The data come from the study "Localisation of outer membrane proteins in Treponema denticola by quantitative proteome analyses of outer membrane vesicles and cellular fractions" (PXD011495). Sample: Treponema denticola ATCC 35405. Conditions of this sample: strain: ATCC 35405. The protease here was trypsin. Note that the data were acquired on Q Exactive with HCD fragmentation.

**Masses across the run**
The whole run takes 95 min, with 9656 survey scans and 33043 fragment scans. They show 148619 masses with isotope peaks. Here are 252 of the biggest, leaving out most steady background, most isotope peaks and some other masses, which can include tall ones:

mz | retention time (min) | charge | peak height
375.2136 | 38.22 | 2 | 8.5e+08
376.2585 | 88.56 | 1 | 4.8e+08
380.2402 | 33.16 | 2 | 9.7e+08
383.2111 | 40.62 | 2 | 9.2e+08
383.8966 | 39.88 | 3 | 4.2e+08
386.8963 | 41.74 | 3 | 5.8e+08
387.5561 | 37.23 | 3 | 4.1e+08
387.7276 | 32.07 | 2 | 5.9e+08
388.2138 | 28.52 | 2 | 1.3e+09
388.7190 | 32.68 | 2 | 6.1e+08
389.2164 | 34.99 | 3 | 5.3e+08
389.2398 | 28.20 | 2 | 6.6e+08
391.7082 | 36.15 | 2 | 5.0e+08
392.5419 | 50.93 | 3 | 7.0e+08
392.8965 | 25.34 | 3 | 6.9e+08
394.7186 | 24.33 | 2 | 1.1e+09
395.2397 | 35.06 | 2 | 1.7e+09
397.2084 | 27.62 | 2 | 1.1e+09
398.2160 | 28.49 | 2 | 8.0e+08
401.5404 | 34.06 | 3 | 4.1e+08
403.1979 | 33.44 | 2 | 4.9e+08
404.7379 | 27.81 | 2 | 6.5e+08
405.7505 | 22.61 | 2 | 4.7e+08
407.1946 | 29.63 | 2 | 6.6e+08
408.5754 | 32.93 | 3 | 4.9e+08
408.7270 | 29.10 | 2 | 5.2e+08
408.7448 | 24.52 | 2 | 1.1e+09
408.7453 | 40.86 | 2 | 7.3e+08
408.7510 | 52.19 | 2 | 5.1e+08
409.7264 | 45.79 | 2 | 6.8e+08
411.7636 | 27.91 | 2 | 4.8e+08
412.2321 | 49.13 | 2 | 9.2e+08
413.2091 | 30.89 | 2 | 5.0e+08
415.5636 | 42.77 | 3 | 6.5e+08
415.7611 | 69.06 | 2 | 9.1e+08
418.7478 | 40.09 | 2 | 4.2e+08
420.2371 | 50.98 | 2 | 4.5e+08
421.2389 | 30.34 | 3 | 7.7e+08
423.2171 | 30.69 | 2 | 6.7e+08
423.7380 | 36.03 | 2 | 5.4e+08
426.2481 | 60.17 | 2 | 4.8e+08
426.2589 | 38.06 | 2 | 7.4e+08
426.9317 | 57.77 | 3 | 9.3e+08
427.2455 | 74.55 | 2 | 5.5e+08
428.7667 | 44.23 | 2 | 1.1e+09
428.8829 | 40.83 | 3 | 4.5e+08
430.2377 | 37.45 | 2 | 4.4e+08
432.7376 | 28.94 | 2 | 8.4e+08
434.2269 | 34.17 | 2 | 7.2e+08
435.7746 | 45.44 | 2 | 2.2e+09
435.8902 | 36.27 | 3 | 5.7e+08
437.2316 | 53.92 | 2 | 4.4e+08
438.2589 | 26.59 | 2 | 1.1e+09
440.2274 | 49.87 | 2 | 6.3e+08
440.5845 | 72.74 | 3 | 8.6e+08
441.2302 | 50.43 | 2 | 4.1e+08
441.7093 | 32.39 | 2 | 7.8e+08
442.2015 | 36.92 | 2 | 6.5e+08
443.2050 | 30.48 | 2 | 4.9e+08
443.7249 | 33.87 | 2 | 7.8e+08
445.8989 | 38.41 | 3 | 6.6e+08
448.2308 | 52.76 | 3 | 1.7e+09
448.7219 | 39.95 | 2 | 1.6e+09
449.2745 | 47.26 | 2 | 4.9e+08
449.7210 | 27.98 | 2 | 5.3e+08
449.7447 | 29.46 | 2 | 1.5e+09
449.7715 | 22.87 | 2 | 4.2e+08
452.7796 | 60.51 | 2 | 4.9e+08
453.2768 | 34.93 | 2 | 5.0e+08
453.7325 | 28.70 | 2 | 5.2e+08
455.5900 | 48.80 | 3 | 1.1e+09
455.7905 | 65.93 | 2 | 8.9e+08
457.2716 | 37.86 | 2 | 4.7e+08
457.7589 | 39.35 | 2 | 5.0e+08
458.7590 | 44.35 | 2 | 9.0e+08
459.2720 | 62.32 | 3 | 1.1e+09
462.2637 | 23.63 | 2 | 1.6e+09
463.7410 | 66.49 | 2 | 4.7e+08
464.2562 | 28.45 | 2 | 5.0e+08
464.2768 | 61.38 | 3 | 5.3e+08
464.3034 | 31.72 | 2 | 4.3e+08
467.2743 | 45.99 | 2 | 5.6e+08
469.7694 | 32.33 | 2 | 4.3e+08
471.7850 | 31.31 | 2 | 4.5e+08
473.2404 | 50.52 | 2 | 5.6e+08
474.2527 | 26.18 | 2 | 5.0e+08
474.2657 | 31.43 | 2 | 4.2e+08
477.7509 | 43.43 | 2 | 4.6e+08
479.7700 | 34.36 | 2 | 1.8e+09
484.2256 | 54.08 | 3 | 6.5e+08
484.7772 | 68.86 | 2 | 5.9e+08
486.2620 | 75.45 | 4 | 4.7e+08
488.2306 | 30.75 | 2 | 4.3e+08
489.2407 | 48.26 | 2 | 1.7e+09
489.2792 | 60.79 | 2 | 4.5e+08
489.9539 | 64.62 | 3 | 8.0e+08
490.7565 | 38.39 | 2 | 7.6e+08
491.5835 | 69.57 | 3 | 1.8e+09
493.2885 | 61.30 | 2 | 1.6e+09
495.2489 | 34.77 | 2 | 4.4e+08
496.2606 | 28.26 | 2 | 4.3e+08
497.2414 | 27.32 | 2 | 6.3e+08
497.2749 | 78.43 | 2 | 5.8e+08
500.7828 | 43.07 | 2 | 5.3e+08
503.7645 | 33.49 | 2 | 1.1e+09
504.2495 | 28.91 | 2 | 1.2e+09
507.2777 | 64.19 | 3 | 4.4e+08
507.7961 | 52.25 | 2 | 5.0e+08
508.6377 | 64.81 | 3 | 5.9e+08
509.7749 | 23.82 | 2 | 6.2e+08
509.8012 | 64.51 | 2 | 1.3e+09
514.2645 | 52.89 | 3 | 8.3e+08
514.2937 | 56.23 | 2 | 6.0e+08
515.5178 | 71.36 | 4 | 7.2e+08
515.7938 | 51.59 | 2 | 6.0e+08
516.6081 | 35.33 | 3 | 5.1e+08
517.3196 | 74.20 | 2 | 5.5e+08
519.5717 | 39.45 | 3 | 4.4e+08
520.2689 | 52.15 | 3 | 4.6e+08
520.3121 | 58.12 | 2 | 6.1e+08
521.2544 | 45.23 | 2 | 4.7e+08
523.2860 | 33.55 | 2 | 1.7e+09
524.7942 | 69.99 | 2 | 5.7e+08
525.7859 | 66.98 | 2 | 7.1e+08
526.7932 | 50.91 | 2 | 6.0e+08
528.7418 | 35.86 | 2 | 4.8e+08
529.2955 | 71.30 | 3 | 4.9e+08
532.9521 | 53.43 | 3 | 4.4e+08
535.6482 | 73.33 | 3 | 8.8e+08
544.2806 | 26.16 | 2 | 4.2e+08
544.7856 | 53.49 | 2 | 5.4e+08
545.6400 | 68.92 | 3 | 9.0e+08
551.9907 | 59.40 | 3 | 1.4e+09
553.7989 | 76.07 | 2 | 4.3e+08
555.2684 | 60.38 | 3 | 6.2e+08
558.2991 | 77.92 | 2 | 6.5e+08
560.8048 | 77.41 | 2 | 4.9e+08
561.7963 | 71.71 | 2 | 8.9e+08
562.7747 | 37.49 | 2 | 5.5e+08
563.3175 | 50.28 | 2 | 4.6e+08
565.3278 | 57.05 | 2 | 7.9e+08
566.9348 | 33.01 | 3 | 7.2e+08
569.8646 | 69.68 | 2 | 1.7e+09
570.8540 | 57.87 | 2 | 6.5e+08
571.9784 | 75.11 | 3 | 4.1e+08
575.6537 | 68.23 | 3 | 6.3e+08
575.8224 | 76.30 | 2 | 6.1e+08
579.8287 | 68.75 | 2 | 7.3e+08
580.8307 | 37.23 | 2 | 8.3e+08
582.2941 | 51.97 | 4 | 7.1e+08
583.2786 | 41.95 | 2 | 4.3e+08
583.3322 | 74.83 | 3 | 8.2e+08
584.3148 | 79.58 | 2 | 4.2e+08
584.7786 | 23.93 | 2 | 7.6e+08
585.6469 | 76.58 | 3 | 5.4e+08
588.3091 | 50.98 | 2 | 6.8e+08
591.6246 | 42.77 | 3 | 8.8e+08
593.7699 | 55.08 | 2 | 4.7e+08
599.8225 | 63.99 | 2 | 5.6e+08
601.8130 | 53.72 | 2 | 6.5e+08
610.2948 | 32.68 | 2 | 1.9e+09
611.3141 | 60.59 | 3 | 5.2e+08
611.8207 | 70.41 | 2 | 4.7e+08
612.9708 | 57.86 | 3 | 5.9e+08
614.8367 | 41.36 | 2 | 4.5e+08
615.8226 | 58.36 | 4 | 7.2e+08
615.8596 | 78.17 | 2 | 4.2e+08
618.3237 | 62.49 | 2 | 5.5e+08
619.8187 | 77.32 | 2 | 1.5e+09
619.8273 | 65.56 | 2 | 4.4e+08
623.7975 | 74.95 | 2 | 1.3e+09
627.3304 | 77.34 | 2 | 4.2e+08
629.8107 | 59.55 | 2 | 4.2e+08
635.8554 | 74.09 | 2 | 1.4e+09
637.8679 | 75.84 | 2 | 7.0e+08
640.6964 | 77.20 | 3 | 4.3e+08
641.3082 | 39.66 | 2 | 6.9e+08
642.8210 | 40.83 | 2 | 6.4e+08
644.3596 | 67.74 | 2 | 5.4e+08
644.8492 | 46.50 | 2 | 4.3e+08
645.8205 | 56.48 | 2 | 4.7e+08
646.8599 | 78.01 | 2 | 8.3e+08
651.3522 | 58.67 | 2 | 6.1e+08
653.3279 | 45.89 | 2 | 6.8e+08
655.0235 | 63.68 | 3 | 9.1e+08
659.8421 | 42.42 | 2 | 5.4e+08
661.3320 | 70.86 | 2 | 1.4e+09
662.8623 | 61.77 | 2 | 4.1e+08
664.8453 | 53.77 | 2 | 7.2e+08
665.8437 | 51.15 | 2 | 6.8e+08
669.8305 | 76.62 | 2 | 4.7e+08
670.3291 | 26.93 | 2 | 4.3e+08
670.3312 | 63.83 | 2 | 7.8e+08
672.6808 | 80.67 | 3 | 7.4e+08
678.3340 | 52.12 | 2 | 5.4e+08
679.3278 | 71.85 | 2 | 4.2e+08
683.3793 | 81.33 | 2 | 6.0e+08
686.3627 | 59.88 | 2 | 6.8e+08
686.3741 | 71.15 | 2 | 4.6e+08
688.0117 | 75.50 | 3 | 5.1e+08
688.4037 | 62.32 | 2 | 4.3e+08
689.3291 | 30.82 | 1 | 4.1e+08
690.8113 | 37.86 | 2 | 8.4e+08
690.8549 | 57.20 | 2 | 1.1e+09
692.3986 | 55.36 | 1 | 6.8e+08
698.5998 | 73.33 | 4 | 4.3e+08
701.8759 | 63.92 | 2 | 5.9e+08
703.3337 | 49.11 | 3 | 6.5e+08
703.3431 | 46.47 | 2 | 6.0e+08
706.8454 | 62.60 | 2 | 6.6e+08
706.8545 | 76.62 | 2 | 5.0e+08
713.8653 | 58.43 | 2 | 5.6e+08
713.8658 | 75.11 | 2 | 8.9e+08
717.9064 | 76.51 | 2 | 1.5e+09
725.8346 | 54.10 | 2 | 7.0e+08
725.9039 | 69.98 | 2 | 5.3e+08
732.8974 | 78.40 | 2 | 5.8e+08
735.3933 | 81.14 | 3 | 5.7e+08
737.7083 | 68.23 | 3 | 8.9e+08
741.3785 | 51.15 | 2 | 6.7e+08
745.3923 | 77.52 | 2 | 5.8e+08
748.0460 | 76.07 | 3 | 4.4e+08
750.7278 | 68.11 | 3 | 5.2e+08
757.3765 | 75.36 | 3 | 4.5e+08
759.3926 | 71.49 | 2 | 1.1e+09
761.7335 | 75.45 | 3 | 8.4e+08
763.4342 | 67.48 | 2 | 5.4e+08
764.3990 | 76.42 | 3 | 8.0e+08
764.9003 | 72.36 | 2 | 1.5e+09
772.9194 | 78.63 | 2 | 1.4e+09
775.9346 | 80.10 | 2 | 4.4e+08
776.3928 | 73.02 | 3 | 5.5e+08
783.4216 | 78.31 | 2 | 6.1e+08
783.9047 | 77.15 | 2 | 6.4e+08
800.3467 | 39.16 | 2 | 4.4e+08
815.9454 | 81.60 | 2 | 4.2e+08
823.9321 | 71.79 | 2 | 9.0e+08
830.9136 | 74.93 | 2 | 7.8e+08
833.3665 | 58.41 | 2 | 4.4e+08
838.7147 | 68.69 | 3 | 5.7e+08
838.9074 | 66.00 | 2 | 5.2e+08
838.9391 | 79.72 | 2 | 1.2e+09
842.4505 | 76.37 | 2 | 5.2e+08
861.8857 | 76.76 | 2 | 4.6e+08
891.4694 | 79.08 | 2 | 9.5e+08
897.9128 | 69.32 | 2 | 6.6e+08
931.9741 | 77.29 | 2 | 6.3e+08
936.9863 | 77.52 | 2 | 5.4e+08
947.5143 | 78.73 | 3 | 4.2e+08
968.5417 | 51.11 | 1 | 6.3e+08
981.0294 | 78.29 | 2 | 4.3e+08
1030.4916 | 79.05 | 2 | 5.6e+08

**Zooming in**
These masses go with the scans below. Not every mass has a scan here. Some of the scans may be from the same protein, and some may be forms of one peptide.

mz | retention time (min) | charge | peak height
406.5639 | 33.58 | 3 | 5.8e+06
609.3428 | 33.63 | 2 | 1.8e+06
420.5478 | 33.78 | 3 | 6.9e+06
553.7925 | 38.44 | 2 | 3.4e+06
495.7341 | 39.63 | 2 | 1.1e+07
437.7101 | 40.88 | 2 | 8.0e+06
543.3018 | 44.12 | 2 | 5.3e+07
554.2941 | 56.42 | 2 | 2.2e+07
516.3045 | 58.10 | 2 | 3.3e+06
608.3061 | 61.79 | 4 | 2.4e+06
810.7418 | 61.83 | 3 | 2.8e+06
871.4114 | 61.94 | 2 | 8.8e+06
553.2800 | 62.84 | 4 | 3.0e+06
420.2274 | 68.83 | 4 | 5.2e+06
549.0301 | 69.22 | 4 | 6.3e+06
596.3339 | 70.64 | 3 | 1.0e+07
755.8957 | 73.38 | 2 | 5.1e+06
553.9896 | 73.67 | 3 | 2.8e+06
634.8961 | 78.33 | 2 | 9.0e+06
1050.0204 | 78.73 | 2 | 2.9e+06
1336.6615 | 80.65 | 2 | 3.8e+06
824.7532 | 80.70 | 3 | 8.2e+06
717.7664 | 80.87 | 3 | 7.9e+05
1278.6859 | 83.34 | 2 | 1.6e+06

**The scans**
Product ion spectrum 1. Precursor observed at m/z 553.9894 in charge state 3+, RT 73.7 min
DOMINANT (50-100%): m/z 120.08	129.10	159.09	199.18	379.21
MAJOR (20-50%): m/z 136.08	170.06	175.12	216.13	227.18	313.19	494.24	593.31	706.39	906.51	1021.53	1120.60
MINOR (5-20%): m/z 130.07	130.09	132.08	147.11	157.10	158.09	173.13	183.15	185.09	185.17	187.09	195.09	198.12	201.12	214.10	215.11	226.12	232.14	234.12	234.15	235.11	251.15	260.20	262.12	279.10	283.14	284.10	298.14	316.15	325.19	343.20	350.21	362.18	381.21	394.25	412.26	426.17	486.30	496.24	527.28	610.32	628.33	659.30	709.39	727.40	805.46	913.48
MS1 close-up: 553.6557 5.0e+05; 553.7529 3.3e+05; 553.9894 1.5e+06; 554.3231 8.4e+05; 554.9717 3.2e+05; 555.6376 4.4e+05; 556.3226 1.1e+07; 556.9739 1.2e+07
Top candidate: ILPSKVDTVIVDFGR at M+1 0.99
From: TrkA domain protein (TDE_0294, Q73QZ9)
Interpreted peaks:
y1+	175.12
y2+	232.14
y3+	379.21
y4+	494.24
y5+	593.31
y6+	706.39
y7+	805.46
y8+	906.51
y9+	1021.53
y10+	1120.60
b2+	227.18
y1-NH3+	158.09
y2-NH3+	215.11
y3-NH3+	362.18
a2+	199.18
internal-PS-CO	157.10
internal-TV-CO	173.13
internal-PS	185.09
internal-SK-H2O	198.12
internal-TV	201.12
internal-SK	216.13
internal-VDT-H2O	298.14
internal-PSK	313.19
internal-VDT	316.15
internal-KVD	343.20
internal-PSKV	412.26
internal-PSKVD	527.28
imm F	120.08

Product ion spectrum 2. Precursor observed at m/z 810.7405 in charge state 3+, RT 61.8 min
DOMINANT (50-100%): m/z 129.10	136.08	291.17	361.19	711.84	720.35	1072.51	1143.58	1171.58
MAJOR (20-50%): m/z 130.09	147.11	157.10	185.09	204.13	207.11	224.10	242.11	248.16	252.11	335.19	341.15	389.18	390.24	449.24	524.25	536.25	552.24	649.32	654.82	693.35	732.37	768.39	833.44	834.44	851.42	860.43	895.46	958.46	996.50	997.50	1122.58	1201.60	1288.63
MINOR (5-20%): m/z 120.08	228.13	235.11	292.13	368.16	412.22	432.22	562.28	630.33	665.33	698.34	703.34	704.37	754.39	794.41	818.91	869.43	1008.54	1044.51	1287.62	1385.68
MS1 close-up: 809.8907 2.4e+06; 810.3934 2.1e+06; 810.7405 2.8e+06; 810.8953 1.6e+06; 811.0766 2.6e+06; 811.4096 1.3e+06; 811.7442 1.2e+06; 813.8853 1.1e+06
Top candidate: DTYRPVPENVHNITTMINSTK 0.99
From: Uncharacterized protein (TDE_0126, Q73RG2)
Interpreted peaks:
y1+	147.11
y2+	248.16
y3+	335.19
y4+	449.24
y7+	794.41
y8+	895.46
y9+	1008.54
y10+	1122.58
y11++	630.33
b4+	536.25
b6+	732.37
b8+	958.46
b9+	1072.51
b10+	1171.58
b11++	654.82
b12++	711.84
b13++	768.39
b14++	818.91
b15++	869.43
y1-H2O+	129.10
y1-NH3+	130.09
b12-NH3++	703.34
b15-H2O++	860.43
a6+	704.37
a9+	1044.51
a10+	1143.58
internal-NI	228.13
internal-HN	252.11
internal-PEN	341.15
imm Y	136.08

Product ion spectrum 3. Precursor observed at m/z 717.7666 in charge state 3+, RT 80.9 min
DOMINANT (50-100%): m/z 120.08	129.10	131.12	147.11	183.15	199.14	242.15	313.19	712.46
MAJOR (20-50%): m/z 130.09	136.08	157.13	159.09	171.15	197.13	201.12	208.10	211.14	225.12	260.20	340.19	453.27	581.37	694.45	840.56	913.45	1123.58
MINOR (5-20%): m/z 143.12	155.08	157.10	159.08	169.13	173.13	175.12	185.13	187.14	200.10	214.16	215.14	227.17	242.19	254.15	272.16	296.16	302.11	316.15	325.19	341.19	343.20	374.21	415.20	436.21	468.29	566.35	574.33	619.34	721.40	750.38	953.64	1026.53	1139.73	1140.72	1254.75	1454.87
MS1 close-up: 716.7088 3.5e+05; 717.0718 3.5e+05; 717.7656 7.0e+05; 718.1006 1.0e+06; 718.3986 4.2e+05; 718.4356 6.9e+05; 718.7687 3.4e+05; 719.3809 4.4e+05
Top candidate: IQALTGLSLDWIKPLEILK 0.99
From: Uncharacterized protein (TDE_0126, Q73RG2)
Interpreted peaks:
y1+	147.11
y2+	260.20
y3++	187.14
y6+	712.46
y7+	840.56
y8+	953.64
y9+	1139.73
y10+	1254.75
y12+	1454.87
b2+	242.15
b3+	313.19
y1-H2O+	129.10
y1-NH3+	130.09
y2-H2O+	242.19
y6-H2O+	694.45
b2-NH3+	225.12
b3-NH3+	296.16
a2+	214.16
internal-LTG-H2O	254.15
internal-LTG	272.16
internal-SLD	316.15
internal-PLE	340.19
internal-ALTG	343.20
internal-LDW	415.20
internal-PLEI	453.27
internal-PLEIL	566.35
imm W	159.09

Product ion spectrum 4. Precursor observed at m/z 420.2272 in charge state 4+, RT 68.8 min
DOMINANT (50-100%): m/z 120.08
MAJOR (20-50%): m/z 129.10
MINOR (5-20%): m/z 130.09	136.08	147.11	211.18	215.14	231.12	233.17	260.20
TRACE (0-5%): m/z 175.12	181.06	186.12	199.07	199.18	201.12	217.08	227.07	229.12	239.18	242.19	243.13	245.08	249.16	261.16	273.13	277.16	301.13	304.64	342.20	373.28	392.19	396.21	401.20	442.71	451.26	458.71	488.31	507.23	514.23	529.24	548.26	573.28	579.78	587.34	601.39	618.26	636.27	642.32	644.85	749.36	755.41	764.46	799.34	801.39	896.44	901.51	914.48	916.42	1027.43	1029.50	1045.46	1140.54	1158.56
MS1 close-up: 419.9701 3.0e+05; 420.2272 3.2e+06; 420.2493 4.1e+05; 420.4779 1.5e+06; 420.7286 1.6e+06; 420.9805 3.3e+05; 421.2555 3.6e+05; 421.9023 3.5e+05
Top candidate: FLEDSGKHYLDLLK 0.99
From: Uncharacterized protein (TDE_0126, Q73RG2)
Interpreted peaks:
y1+	147.11
y2+	260.20
y3+	373.28
y4+	488.31
y5+	601.39
y6+	764.46
y7+	901.51
y7++	451.26
y10++	587.34
y11++	644.85
b2+	261.16
y1-H2O+	129.10
y1-NH3+	130.09
y2-H2O+	242.19
a2+	233.17
internal-GK	186.12
internal-LD-CO	201.12
internal-LE-CO	215.14
internal-ED-CO	217.08
internal-ED-H2O	227.07
internal-LD	229.12
internal-LE	243.13
internal-ED	245.08
internal-YL-CO	249.16
internal-HY-CO	273.13
internal-YL	277.16
internal-HY	301.13
internal-LDL	342.20
internal-HYLD	529.24
imm F	120.08
imm Y	136.08

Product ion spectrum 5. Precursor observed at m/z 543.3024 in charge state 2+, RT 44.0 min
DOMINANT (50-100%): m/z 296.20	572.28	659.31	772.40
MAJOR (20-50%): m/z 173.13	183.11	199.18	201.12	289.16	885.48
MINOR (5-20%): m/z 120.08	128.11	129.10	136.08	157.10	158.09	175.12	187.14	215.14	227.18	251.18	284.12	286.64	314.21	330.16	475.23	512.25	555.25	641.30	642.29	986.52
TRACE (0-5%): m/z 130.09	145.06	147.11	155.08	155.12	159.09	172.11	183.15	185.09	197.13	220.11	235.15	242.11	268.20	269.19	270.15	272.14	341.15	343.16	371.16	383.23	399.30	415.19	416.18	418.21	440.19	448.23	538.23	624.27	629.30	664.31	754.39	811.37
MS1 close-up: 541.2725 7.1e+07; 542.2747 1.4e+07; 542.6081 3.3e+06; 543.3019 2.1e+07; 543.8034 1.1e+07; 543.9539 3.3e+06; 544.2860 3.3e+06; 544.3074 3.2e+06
Top candidate: VTLISPGEGGR 0.99
From: BNR domain protein (TDE_2709, Q73J67)
Interpreted peaks:
y1+	175.12
y3+	289.16
y4+	418.21
y5+	475.23
y6+	572.28
y6++	286.64
y7+	659.31
y7++	330.16
y8+	772.40
y9+	885.48
y10+	986.52
b2+	201.12
b3+	314.21
y1-NH3+	158.09
y3-NH3+	272.14
y6-NH3+	555.25
y7-H2O+	641.30
y7-NH3+	642.29
y8-H2O+	754.39
b2-H2O+	183.11
b3-H2O+	296.20
a2+	173.13
internal-PG	155.08
internal-SP-CO	157.10
internal-SP	185.09
internal-TL-CO	187.14
internal-TL-H2O	197.13
internal-LI-CO	199.18
internal-TL	215.14
internal-LI	227.18
internal-SPG	242.11
internal-PGE	284.12
internal-PGEG	341.15
internal-SPGE	371.16

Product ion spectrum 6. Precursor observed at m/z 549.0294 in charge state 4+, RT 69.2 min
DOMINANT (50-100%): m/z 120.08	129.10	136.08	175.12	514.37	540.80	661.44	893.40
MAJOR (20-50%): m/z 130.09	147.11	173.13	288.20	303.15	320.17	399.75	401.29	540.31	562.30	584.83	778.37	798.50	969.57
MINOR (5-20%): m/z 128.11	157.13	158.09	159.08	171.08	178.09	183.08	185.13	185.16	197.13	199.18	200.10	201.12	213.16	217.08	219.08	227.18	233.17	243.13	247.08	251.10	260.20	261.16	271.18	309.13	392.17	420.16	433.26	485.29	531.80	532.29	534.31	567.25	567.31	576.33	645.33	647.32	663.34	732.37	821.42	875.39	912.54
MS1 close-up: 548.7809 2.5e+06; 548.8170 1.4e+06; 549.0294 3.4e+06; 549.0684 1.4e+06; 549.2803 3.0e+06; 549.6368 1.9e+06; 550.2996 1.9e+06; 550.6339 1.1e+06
Top candidate: YRLETDDMAQGNHFLLLR at M+1 0.99
From: BNR domain protein (TDE_2709, Q73J67)
Interpreted peaks:
y1+	175.12
y2+	288.20
y3+	401.29
y4+	514.37
y5+	661.44
y6+	798.50
y6++	399.75
y7+	912.54
y8+	969.57
y8++	485.29
y10++	584.83
b2+	320.17
b3+	433.26
b4+	562.30
b5+	663.34
b6+	778.37
b7+	893.40
y1-NH3+	158.09
y2-NH3+	271.18
y9-NH3++	540.80
y10-NH3++	576.33
b2-NH3+	303.15
b5-H2O+	645.33
b7-H2O+	875.39
a4+	534.31
internal-LL-CO	199.18
internal-AQ	200.10
internal-TD	217.08
internal-DM-CO	219.08
internal-LL	227.18
internal-FL-CO	233.17
internal-LE	243.13
internal-DM	247.08
internal-FL	261.16
internal-GNH	309.13
imm F	120.08
imm Y	136.08

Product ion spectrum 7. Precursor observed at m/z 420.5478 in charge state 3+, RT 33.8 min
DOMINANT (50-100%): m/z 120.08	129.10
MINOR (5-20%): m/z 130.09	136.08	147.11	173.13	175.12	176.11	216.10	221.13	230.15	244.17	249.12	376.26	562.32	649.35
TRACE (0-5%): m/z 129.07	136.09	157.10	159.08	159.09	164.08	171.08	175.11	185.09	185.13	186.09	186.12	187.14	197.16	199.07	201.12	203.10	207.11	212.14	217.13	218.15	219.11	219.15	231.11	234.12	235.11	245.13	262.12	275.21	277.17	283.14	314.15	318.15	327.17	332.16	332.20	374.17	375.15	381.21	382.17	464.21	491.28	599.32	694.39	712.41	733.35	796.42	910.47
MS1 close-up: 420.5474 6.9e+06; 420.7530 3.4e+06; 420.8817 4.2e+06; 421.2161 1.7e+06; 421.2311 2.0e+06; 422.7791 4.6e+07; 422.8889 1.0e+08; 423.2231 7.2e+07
Top candidate: FTTNFSADTKK 0.99
From: Uncharacterized protein (TDE_0126, Q73RG2)
Interpreted peaks:
y1+	147.11
y2+	275.21
y3+	376.26
y4+	491.28
y5+	562.32
y6+	649.35
y7+	796.42
y8+	910.47
b2+	249.12
b4+	464.21
y1-H2O+	129.10
y1-NH3+	130.09
b2-H2O+	231.11
b3-H2O+	332.16
a2+	221.13
internal-SA	159.08
internal-TT-H2O	185.09
internal-TT	203.10
internal-FS-CO	207.11
internal-TK-H2O	212.14
internal-TN	216.10
internal-TK	230.15
internal-NF-CO	234.12
internal-FS	235.11
internal-NF	262.12
internal-SADT	375.15
imm F	120.08

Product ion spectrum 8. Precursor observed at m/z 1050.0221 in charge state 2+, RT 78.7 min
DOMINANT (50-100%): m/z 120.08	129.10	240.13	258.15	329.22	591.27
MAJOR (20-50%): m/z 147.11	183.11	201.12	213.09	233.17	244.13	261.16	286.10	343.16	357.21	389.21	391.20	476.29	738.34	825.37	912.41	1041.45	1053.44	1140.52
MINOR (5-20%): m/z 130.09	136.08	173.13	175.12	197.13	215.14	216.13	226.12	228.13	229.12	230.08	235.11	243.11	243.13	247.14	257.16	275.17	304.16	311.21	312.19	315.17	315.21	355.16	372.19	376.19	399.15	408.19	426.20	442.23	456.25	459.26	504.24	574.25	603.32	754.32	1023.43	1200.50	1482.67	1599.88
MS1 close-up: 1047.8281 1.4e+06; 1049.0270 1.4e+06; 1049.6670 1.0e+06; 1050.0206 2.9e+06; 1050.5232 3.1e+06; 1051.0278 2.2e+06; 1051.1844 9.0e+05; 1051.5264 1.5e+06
Top candidate: LSGVFLDNLVESSFSDNQK 0.99
From: Uncharacterized protein (TDE_0126, Q73RG2)
Interpreted peaks:
y1+	147.11
y2+	275.17
y3+	389.21
y4+	504.24
y5+	591.27
y6+	738.34
y7+	825.37
y8+	912.41
y9+	1041.45
y10+	1140.52
y13+	1482.67
b2+	201.12
b3+	258.15
b4+	357.21
y1-H2O+	129.10
y1-NH3+	130.09
y2-H2O+	257.16
y3-NH3+	372.19
y5-NH3+	574.25
b2-H2O+	183.11
b3-H2O+	240.13
a2+	173.13
a4+	329.22
internal-SGV-H2O	226.12
internal-NL	228.13
internal-LD	229.12
internal-DN	230.08
internal-FL-CO	233.17
internal-SF	235.11
internal-NQ	243.11
internal-SGV	244.13
internal-VF	247.14
internal-FL	261.16
internal-GVF	304.16
internal-LDN	343.16
internal-FLD	376.19
internal-SGVF	391.20
internal-DNLV	442.23
internal-LDNL	456.25
imm F	120.08

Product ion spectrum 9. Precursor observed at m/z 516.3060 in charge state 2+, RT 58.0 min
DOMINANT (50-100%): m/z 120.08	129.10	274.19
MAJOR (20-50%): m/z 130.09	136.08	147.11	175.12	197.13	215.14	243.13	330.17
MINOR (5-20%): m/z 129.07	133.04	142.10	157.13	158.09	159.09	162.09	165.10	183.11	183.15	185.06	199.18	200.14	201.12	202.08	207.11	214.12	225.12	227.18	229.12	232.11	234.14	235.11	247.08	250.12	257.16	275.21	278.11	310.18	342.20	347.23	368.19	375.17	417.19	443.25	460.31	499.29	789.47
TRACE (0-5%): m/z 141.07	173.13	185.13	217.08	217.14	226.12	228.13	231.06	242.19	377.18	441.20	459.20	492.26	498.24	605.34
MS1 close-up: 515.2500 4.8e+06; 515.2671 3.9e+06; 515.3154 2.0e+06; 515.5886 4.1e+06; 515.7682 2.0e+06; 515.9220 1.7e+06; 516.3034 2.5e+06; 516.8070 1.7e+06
Top candidate: LETDIILSK 0.99
From: BNR domain protein (TDE_2709, Q73J67)
Interpreted peaks:
y1+	147.11
y2+	234.14
y3+	347.23
y4+	460.31
y7+	789.47
b2+	243.13
y1-H2O+	129.10
y1-NH3+	130.09
b2-H2O+	225.12
b4-H2O+	441.20
a2+	215.14
internal-TDI	330.17
internal-DII	342.20
internal-TDII	443.25

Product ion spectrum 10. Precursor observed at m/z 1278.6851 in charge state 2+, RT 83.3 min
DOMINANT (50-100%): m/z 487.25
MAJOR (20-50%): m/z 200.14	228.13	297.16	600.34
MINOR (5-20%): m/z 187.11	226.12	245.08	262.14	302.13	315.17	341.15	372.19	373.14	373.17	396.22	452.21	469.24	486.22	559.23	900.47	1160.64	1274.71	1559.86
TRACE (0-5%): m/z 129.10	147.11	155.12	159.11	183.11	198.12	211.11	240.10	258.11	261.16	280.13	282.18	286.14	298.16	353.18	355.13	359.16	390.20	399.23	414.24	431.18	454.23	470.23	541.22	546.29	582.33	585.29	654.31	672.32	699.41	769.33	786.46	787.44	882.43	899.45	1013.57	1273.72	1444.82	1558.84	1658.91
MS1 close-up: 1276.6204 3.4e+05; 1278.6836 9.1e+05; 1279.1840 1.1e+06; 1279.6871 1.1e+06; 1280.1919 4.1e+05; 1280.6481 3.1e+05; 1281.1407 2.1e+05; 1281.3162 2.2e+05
Top candidate: NISVDEQLVDGILFLNSVLPQDK 0.99
From: Uncharacterized protein (TDE_0126, Q73RG2)
Interpreted peaks:
y1+	147.11
y2+	262.14
y3+	390.20
y4+	487.25
y5+	600.34
y6+	699.41
y8+	900.47
y9+	1013.57
y10+	1160.64
y11+	1273.72
y14+	1558.84
b2+	228.13
b3+	315.17
b4+	414.24
b8+	899.45
y1-H2O+	129.10
y3-H2O+	372.19
y3-NH3+	373.17
y4-H2O+	469.24
y5-H2O+	582.33
b2-NH3+	211.11
b3-H2O+	297.16
b4-H2O+	396.22
b7-NH3+	769.33
a2+	200.14
internal-SV-CO	159.11
internal-SV	187.11
internal-PQ-CO	198.12
internal-PQ	226.12
internal-EQ-H2O	240.10
internal-DE	245.08
internal-EQ	258.11
internal-LF	261.16
internal-DGI	286.14
internal-SVD	302.13
internal-PQD	341.15
internal-DEQ-H2O	355.13
internal-DEQ	373.14
internal-DGIL	399.23
internal-SVDE	431.18
internal-DEQL	486.22
y11+ isotope	1274.71

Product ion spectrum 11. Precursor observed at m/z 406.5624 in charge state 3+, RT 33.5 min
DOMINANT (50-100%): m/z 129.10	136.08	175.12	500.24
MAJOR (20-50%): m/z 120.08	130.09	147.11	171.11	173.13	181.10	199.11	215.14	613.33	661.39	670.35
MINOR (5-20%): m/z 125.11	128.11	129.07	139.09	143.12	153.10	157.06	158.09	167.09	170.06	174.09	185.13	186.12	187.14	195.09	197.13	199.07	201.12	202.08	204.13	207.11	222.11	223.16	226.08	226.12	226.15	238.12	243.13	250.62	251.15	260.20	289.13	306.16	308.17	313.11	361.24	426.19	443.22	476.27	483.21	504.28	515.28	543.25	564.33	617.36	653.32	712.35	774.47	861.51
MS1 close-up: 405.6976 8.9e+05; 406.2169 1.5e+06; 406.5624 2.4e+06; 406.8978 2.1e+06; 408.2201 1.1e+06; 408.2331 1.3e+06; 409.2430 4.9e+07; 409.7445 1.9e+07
Top candidate: LENSLGKDTLK 0.99
From: Uncharacterized protein (TDE_0126, Q73RG2)
Interpreted peaks:
y1+	147.11
y2+	260.20
y3+	361.24
y4+	476.27
y6+	661.39
y7+	774.47
y8+	861.51
b2+	243.13
y1-H2O+	129.10
y1-NH3+	130.09
a2+	215.14

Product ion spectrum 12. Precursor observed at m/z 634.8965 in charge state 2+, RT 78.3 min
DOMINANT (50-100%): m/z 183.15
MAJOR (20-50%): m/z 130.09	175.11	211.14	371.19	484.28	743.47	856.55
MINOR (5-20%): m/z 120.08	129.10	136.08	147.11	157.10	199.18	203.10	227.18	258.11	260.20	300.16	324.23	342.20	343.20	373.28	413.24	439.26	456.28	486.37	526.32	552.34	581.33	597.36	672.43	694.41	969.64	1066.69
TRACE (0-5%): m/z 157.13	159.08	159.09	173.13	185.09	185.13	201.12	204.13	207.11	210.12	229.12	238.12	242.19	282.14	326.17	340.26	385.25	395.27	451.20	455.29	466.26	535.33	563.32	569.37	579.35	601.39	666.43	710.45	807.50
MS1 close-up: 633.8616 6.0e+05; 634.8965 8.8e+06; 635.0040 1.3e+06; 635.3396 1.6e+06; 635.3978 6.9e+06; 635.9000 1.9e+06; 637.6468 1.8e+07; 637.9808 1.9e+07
Top candidate: TTPILAADLLLK 0.99
From: TrkA domain protein (TDE_0294, Q73QZ9)
Interpreted peaks:
y1+	147.11
y2+	260.20
y3+	373.28
y4+	486.37
y5+	601.39
y6+	672.43
y7+	743.47
y8+	856.55
y9+	969.64
y10+	1066.69
b2+	203.10
b3+	300.16
b4+	413.24
b5+	526.32
b6+	597.36
y1-H2O+	129.10
y1-NH3+	130.09
y2-H2O+	242.19
b2-H2O+	185.09
b3-H2O+	282.14
b6-H2O+	579.35
a2+	175.11
a4+	385.25
a6+	569.37
internal-LA-CO	157.13
internal-PI-CO	183.15
internal-LA	185.13
internal-IL-CO	199.18
internal-DL-CO	201.12
internal-PI	211.14
internal-IL	227.18
internal-DL	229.12
internal-AAD	258.11
internal-PIL	324.23
internal-LLL	340.26
internal-DLL	342.20
internal-LAAD	371.19
internal-DLLL	455.29
internal-PILAAD	581.33

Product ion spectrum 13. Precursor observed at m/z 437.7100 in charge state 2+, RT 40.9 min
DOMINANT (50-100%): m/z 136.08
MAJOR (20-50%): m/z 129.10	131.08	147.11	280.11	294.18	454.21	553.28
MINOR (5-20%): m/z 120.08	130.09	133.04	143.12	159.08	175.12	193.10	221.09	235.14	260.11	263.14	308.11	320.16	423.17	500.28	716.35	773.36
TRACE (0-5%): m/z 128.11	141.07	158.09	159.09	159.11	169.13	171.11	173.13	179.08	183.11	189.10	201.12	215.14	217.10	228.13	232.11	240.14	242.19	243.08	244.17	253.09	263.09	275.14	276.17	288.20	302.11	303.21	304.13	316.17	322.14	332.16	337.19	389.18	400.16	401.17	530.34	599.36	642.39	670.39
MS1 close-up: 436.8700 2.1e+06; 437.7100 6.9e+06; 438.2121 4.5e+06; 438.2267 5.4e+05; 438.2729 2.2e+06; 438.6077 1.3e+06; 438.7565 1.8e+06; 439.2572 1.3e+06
Top candidate: TGYVC(cam)FK 0.99
From: BNR domain protein (TDE_2709, Q73J67)
Interpreted peaks:
y1+	147.11
y2+	294.18
y3+	454.21
y4+	553.28
y5+	716.35
y6+	773.36
b2+	159.08
b3+	322.14
y1-H2O+	129.10
y1-NH3+	130.09
y2-H2O+	276.17
b2-H2O+	141.07
b3-H2O+	304.13
a2+	131.08
internal-GY-CO	193.10
internal-GY	221.09
internal-VC(cam)-CO	232.11
internal-YV-CO	235.14
internal-VC(cam)	260.11
internal-YV	263.14
internal-C(cam)F-CO	280.11
internal-C(cam)F	308.11
internal-GYV	320.16
internal-YVC(cam)	423.17
imm F	120.08
imm C(cam)	133.04
imm Y	136.08

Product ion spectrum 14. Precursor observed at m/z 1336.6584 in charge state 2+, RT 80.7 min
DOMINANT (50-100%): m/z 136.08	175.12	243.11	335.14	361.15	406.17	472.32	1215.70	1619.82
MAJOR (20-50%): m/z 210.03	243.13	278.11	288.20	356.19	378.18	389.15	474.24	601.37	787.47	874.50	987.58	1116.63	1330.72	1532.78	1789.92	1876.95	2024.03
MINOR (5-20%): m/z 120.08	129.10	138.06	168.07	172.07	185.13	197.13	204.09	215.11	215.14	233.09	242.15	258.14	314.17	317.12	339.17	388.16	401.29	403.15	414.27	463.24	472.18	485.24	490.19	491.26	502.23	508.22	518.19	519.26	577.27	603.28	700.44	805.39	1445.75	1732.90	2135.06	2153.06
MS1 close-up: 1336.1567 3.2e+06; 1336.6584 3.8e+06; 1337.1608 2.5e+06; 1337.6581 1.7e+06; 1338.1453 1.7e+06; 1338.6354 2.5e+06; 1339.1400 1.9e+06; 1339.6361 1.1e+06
Top candidate: YNGAIEFSGLSSDDVELSSVEALLR at M+1 0.99
From: BNR domain protein (TDE_2709, Q73J67)
Interpreted peaks:
y1+	175.12
y2+	288.20
y3+	401.29
y4+	472.32
y5+	601.37
y6+	700.44
y7+	787.47
y8+	874.50
y9+	987.58
y10+	1116.63
y11+	1215.70
y12+	1330.72
y13+	1445.75
y14+	1532.78
y15+	1619.82
y16+	1732.90
y17+	1789.92
y18+	1876.95
y19+	2024.03
y20+	2153.06
b2+	278.11
b3+	335.14
b4+	406.17
y20-H2O+	2135.06
b3-H2O+	317.12
b4-H2O+	388.16
b4-NH3+	389.15
b5-NH3+	502.23
a4+	378.18
internal-NG	172.07
internal-AI	185.13
internal-IE-CO	215.14
internal-GAI	242.15
internal-NGA	243.11
internal-IE	243.13
internal-SGL	258.14
internal-AIE	314.17
internal-NGAI	356.19
imm F	120.08
imm Y	136.08

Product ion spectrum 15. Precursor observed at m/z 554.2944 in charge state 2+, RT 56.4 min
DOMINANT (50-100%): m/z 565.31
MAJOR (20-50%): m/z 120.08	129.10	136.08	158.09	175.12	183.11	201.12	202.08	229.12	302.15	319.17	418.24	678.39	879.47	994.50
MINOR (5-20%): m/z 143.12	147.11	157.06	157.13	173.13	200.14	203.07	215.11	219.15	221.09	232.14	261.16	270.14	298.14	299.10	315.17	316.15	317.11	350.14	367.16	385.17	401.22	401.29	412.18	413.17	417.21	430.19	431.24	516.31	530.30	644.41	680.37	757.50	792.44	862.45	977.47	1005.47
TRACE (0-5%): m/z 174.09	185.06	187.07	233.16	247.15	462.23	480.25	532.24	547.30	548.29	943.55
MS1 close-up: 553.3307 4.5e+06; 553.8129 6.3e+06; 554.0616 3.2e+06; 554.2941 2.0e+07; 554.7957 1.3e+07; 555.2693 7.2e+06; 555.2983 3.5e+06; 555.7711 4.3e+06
Top candidate: LDSNLFVSGR 0.99
From: BNR domain protein (TDE_2709, Q73J67)
Interpreted peaks:
y1+	175.12
y2+	232.14
y3+	319.17
y4+	418.24
y5+	565.31
y6+	678.39
y7+	792.44
y8+	879.47
y9+	994.50
b2+	229.12
b3+	316.15
b4+	430.19
y1-NH3+	158.09
y2-NH3+	215.11
y3-NH3+	302.15
y4-NH3+	401.22
y5-H2O+	547.30
y5-NH3+	548.29
y8-NH3+	862.45
y8-H2O++	431.24
y9-NH3+	977.47
b3-H2O+	298.14
b4-H2O+	412.18
b4-NH3+	413.17
a2+	201.12
internal-SN-CO	174.09
internal-DS-H2O	185.06
internal-SN	202.08
internal-DS	203.07
internal-FV-CO	219.15
internal-LF-CO	233.16
internal-FV	247.15
internal-LF	261.16
internal-DSN-H2O	299.10
internal-SNL	315.17
internal-DSN	317.11
internal-SNLF	462.23
imm F	120.08

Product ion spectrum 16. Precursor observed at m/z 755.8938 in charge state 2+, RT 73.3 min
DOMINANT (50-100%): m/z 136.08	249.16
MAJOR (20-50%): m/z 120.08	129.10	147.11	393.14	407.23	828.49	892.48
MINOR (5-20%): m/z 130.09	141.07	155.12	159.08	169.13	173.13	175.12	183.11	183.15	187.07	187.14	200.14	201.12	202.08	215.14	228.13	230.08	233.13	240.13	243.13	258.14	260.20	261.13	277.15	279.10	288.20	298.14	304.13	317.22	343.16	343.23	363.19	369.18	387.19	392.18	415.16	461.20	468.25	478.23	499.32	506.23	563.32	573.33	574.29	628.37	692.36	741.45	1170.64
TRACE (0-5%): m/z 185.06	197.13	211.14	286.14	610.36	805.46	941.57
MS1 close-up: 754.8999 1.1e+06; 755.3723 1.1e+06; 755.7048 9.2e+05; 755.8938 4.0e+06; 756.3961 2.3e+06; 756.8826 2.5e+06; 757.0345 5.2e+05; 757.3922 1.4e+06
Top candidate: IYDNISLEGVM(ox)LK 0.99
From: BNR domain protein (TDE_2709, Q73J67)
Interpreted peaks:
y1+	147.11
y2+	260.20
y3+	407.23
y5+	563.32
y6+	692.36
y7+	805.46
y8+	892.48
b2+	277.15
b3+	392.18
b4+	506.23
y1-H2O+	129.10
y1-NH3+	130.09
y3-CH4SO+	343.23
y5-CH4SO+	499.32
y6-CH4SO+	628.37
y7-CH4SO+	741.45
y8-CH4SO+	828.49
y9-CH4SO+	941.57
y11-CH4SO+	1170.64
a2+	249.16
a4+	478.23
internal-EGV	286.14
internal-GVM(ox)	304.13
internal-DNI	343.16
internal-SLEG	387.19
internal-YDN	393.14
imm Y	136.08

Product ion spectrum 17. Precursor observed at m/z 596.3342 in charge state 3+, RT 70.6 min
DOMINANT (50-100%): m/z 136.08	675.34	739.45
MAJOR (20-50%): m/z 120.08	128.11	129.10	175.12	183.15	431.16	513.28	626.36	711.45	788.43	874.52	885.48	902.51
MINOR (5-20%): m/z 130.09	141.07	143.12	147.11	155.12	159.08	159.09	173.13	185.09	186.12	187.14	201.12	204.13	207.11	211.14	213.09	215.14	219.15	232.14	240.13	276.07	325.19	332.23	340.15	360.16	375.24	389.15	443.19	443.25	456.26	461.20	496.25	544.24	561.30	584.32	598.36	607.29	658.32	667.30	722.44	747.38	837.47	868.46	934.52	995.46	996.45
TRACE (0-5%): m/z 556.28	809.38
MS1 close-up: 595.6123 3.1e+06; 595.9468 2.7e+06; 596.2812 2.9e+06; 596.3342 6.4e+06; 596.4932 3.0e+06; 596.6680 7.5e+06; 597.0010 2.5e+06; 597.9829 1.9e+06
Top candidate: NRLELLYPLNGETVR 0.99
From: BNR domain protein (TDE_2709, Q73J67)
Interpreted peaks:
y1+	175.12
y3+	375.24
y5+	561.30
y6+	675.34
y7+	788.43
y8+	885.48
y8++	443.25
b4+	513.28
b5+	626.36
b6+	739.45
b7+	902.51
y6-NH3+	658.32
y8-NH3+	868.46
b4-NH3+	496.25
a6+	711.45
a7+	874.52
internal-TV-CO	173.13
internal-PL-CO	183.15
internal-TV	201.12
internal-PL	211.14
internal-PLN	325.19
imm Y	136.08

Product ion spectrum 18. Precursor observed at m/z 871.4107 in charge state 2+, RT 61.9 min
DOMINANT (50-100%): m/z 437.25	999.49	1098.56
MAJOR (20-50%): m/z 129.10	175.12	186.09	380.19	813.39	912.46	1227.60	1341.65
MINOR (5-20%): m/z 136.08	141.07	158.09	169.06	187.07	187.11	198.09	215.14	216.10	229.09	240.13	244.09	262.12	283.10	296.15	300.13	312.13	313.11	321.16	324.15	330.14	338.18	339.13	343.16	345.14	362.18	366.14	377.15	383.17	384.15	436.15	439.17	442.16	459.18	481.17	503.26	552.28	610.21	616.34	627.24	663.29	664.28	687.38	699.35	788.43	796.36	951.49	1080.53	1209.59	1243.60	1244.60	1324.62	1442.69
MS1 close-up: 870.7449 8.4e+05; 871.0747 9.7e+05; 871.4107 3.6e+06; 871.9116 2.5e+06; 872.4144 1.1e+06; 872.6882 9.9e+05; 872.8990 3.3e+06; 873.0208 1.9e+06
Top candidate: ANNTNEVSVNFDVYR 0.99
From: BNR domain protein (TDE_2709, Q73J67)
Interpreted peaks:
y1+	175.12
y2+	338.18
y3+	437.25
y4+	552.28
y5+	699.35
y6+	813.39
y7+	912.46
y8+	999.49
y9+	1098.56
y10+	1227.60
y11+	1341.65
y12+	1442.69
b2+	186.09
b3+	300.13
y2-NH3+	321.16
y6-NH3+	796.36
y10-H2O+	1209.59
y11-NH3+	1324.62
b2-NH3+	169.06
b3-NH3+	283.10
b4-H2O+	383.17
b4-NH3+	384.15
b6-NH3+	627.24
a2+	158.09
internal-VS	187.11
internal-NT-H2O	198.09
internal-NT	216.10
internal-NN	229.09
internal-NE	244.09
internal-NF	262.12
internal-NNT-H2O	312.13
internal-NNT	330.14
internal-NEV	343.16
internal-TNE	345.14
internal-NFD	377.15
internal-NTNE	459.18
imm Y	136.08

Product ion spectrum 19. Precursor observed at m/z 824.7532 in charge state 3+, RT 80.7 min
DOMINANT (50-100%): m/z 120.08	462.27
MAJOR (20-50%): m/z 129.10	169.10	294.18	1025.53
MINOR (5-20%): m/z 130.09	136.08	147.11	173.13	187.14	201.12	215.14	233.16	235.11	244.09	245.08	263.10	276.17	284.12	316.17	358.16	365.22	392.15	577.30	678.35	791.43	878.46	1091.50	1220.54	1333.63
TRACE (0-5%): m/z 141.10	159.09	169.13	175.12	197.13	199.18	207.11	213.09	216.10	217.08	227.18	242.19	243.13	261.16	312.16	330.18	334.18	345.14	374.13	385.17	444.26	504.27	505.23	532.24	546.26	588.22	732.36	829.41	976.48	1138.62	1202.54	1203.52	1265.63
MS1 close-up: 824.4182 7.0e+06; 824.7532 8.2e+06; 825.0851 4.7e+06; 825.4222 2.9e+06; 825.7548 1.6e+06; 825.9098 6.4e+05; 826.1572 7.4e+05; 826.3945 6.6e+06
Top candidate: LKDQTNEFDELIFSLTDPAFK at M+1 0.99
From: Uncharacterized protein (TDE_0126, Q73RG2)
Interpreted peaks:
y1+	147.11
y2+	294.18
y3+	365.22
y4+	462.27
y5+	577.30
y6+	678.35
y7+	791.43
y8+	878.46
y9+	1025.53
y10+	1138.62
b2+	242.19
b7+	829.41
b8+	976.48
b9+	1091.50
b9++	546.26
b10+	1220.54
b11+	1333.63
y1-H2O+	129.10
y1-NH3+	130.09
y2-H2O+	276.17
y4-H2O+	444.26
y9-H2O++	504.27
b10-H2O+	1202.54
b10-NH3+	1203.52
internal-PA-CO	141.10
internal-PA	169.10
internal-SL-CO	173.13
internal-LT-CO	187.14
internal-LT-H2O	197.13
internal-LI-CO	199.18
internal-SL	201.12
internal-FS-CO	207.11
internal-DP	213.09
internal-LT	215.14
internal-TN	216.10
internal-LI	227.18
internal-IF-CO	233.16
internal-FS	235.11
internal-EL	243.13
internal-DQ	244.09
internal-DE	245.08
internal-IF	261.16
internal-FD	263.10
internal-DPA	284.12
internal-PAF	316.17
internal-DQT	345.14
internal-DEL	358.16
internal-EFD-H2O	374.13
internal-TDPA	385.17
internal-EFD	392.15
internal-FDEL	505.23
imm F	120.08

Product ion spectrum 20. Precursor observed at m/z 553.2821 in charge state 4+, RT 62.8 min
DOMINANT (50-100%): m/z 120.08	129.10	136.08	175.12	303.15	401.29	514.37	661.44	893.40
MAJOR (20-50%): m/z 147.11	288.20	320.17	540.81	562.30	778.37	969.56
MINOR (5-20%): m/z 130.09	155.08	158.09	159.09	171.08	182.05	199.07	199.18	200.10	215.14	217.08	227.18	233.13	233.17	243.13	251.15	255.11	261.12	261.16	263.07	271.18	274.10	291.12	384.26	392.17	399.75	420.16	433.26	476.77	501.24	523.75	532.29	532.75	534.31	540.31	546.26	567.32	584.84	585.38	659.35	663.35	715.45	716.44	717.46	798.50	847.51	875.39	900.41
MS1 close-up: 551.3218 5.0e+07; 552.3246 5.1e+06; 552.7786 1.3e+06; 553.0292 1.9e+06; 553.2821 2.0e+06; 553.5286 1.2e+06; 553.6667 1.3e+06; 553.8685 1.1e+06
Top candidate: YRLETDDM(ox)AQGNHFLLLR at M+2 0.99
From: BNR domain protein (TDE_2709, Q73J67)
Interpreted peaks:
y1+	175.12
y2+	288.20
y3+	401.29
y4+	514.37
y5+	661.44
y6+	798.50
y6++	399.75
y8+	969.56
y10++	584.84
b2+	320.17
b3+	433.26
b4+	562.30
b5+	663.35
b6+	778.37
b7+	893.40
y1-NH3+	158.09
y2-NH3+	271.18
y3-NH3+	384.26
y8-NH3++	476.77
y9-NH3++	540.81
b2-NH3+	303.15
b7-H2O+	875.39
a4+	534.31
internal-TD-H2O	199.07
internal-LL-CO	199.18
internal-AQ	200.10
internal-LE-CO	215.14
internal-TD	217.08
internal-LL	227.18
internal-FL-CO	233.17
internal-LE	243.13
internal-FL	261.16
internal-DM(ox)	263.07
imm F	120.08
imm Y	136.08

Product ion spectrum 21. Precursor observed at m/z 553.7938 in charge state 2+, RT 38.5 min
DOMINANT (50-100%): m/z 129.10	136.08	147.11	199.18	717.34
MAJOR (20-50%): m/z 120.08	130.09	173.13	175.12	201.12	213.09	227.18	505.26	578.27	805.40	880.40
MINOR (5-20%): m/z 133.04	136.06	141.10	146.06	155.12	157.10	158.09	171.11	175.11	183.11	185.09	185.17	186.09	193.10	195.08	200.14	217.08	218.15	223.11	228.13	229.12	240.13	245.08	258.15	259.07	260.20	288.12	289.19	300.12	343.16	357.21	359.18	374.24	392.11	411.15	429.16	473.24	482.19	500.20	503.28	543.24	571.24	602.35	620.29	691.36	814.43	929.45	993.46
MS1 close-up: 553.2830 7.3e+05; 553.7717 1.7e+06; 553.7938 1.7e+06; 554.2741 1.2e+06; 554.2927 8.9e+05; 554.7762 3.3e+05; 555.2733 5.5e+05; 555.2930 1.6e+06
Top candidate: IIYPDSEAAK 0.90
From: TrkA domain protein (TDE_0294, Q73QZ9)
Interpreted peaks:
y1+	147.11
y2+	218.15
y3+	289.19
y5+	505.26
y6+	620.29
y7+	717.34
y7++	359.18
y8+	880.40
b2+	227.18
y1-H2O+	129.10
y1-NH3+	130.09
y2-H2O+	200.14
y2-NH3+	201.12
a2+	199.18
internal-PD-CO	185.09
internal-PD	213.09
internal-SE	217.08
internal-SEA	288.12
internal-PDS	300.12
internal-PDSE	429.16
internal-PDSEA	500.20
internal-PDSEAA	571.24
imm Y	136.08

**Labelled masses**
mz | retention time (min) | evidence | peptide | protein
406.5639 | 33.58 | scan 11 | LENSLGKDTLK | Uncharacterized protein (Q73RG2)
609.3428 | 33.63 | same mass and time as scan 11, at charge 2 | LENSLGKDTLK | Uncharacterized protein (Q73RG2)
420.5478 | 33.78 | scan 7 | FTTNFSADTKK | Uncharacterized protein (Q73RG2)
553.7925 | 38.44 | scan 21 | IIYPDSEAAK | TrkA domain protein (Q73QZ9)
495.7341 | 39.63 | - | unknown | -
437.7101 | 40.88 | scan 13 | TGYVC(cam)FK | BNR domain protein (Q73J67)
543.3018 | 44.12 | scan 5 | VTLISPGEGGR | BNR domain protein (Q73J67)
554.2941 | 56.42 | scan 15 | LDSNLFVSGR | BNR domain protein (Q73J67)
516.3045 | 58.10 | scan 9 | LETDIILSK | BNR domain protein (Q73J67)
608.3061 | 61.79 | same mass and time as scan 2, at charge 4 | DTYRPVPENVHNITTMINSTK | Uncharacterized protein (Q73RG2)
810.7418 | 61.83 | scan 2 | DTYRPVPENVHNITTMINSTK | Uncharacterized protein (Q73RG2)
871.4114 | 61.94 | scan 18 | ANNTNEVSVNFDVYR | BNR domain protein (Q73J67)
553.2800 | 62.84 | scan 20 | YRLETDDM(ox)AQGNHFLLLR at M+2 | BNR domain protein (Q73J67)
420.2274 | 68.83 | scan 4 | FLEDSGKHYLDLLK | Uncharacterized protein (Q73RG2)
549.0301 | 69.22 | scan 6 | YRLETDDMAQGNHFLLLR at M+1 | BNR domain protein (Q73J67)
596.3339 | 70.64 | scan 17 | NRLELLYPLNGETVR | BNR domain protein (Q73J67)
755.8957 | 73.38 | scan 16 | IYDNISLEGVM(ox)LK | BNR domain protein (Q73J67)
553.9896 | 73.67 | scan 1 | ILPSKVDTVIVDFGR at M+1 | TrkA domain protein (Q73QZ9)
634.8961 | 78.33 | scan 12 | TTPILAADLLLK | TrkA domain protein (Q73QZ9)
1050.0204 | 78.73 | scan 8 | LSGVFLDNLVESSFSDNQK | Uncharacterized protein (Q73RG2)
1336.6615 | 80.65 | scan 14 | YNGAIEFSGLSSDDVELSSVEALLR at M+1 | BNR domain protein (Q73J67)
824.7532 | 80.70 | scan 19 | LKDQTNEFDELIFSLTDPAFK at M+1 | Uncharacterized protein (Q73RG2)
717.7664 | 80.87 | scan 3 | IQALTGLSLDWIKPLEILK | Uncharacterized protein (Q73RG2)
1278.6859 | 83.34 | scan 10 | NISVDEQLVDGILFLNSVLPQDK | Uncharacterized protein (Q73RG2)

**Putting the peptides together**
- Scans 1, 12 and 21: 3 peptides of TrkA domain protein (TDE_0294, Q73QZ9). These scans cover residues 61-75, 116-125 and 127-138 of its 245 residues.
- Scans 2, 3, 4, 7, 8, 10, 11 and 19: 8 peptides of Uncharacterized protein (TDE_0126, Q73RG2). These scans cover residues 86-104, 131-151, 218-240, 258-268, 300-310, 347-365, 461-474 and 482-502 of its 548 residues.
- Scans 5, 6, 9, 13, 14, 15, 16, 17, 18 and 20: 9 peptides of BNR domain protein (TDE_2709, Q73J67). These scans cover residues 1036-1058, 1076-1084, 1106-1120, 1125-1139, 1174-1180, 1296-1313 and 1337-1372 of its 1554 residues.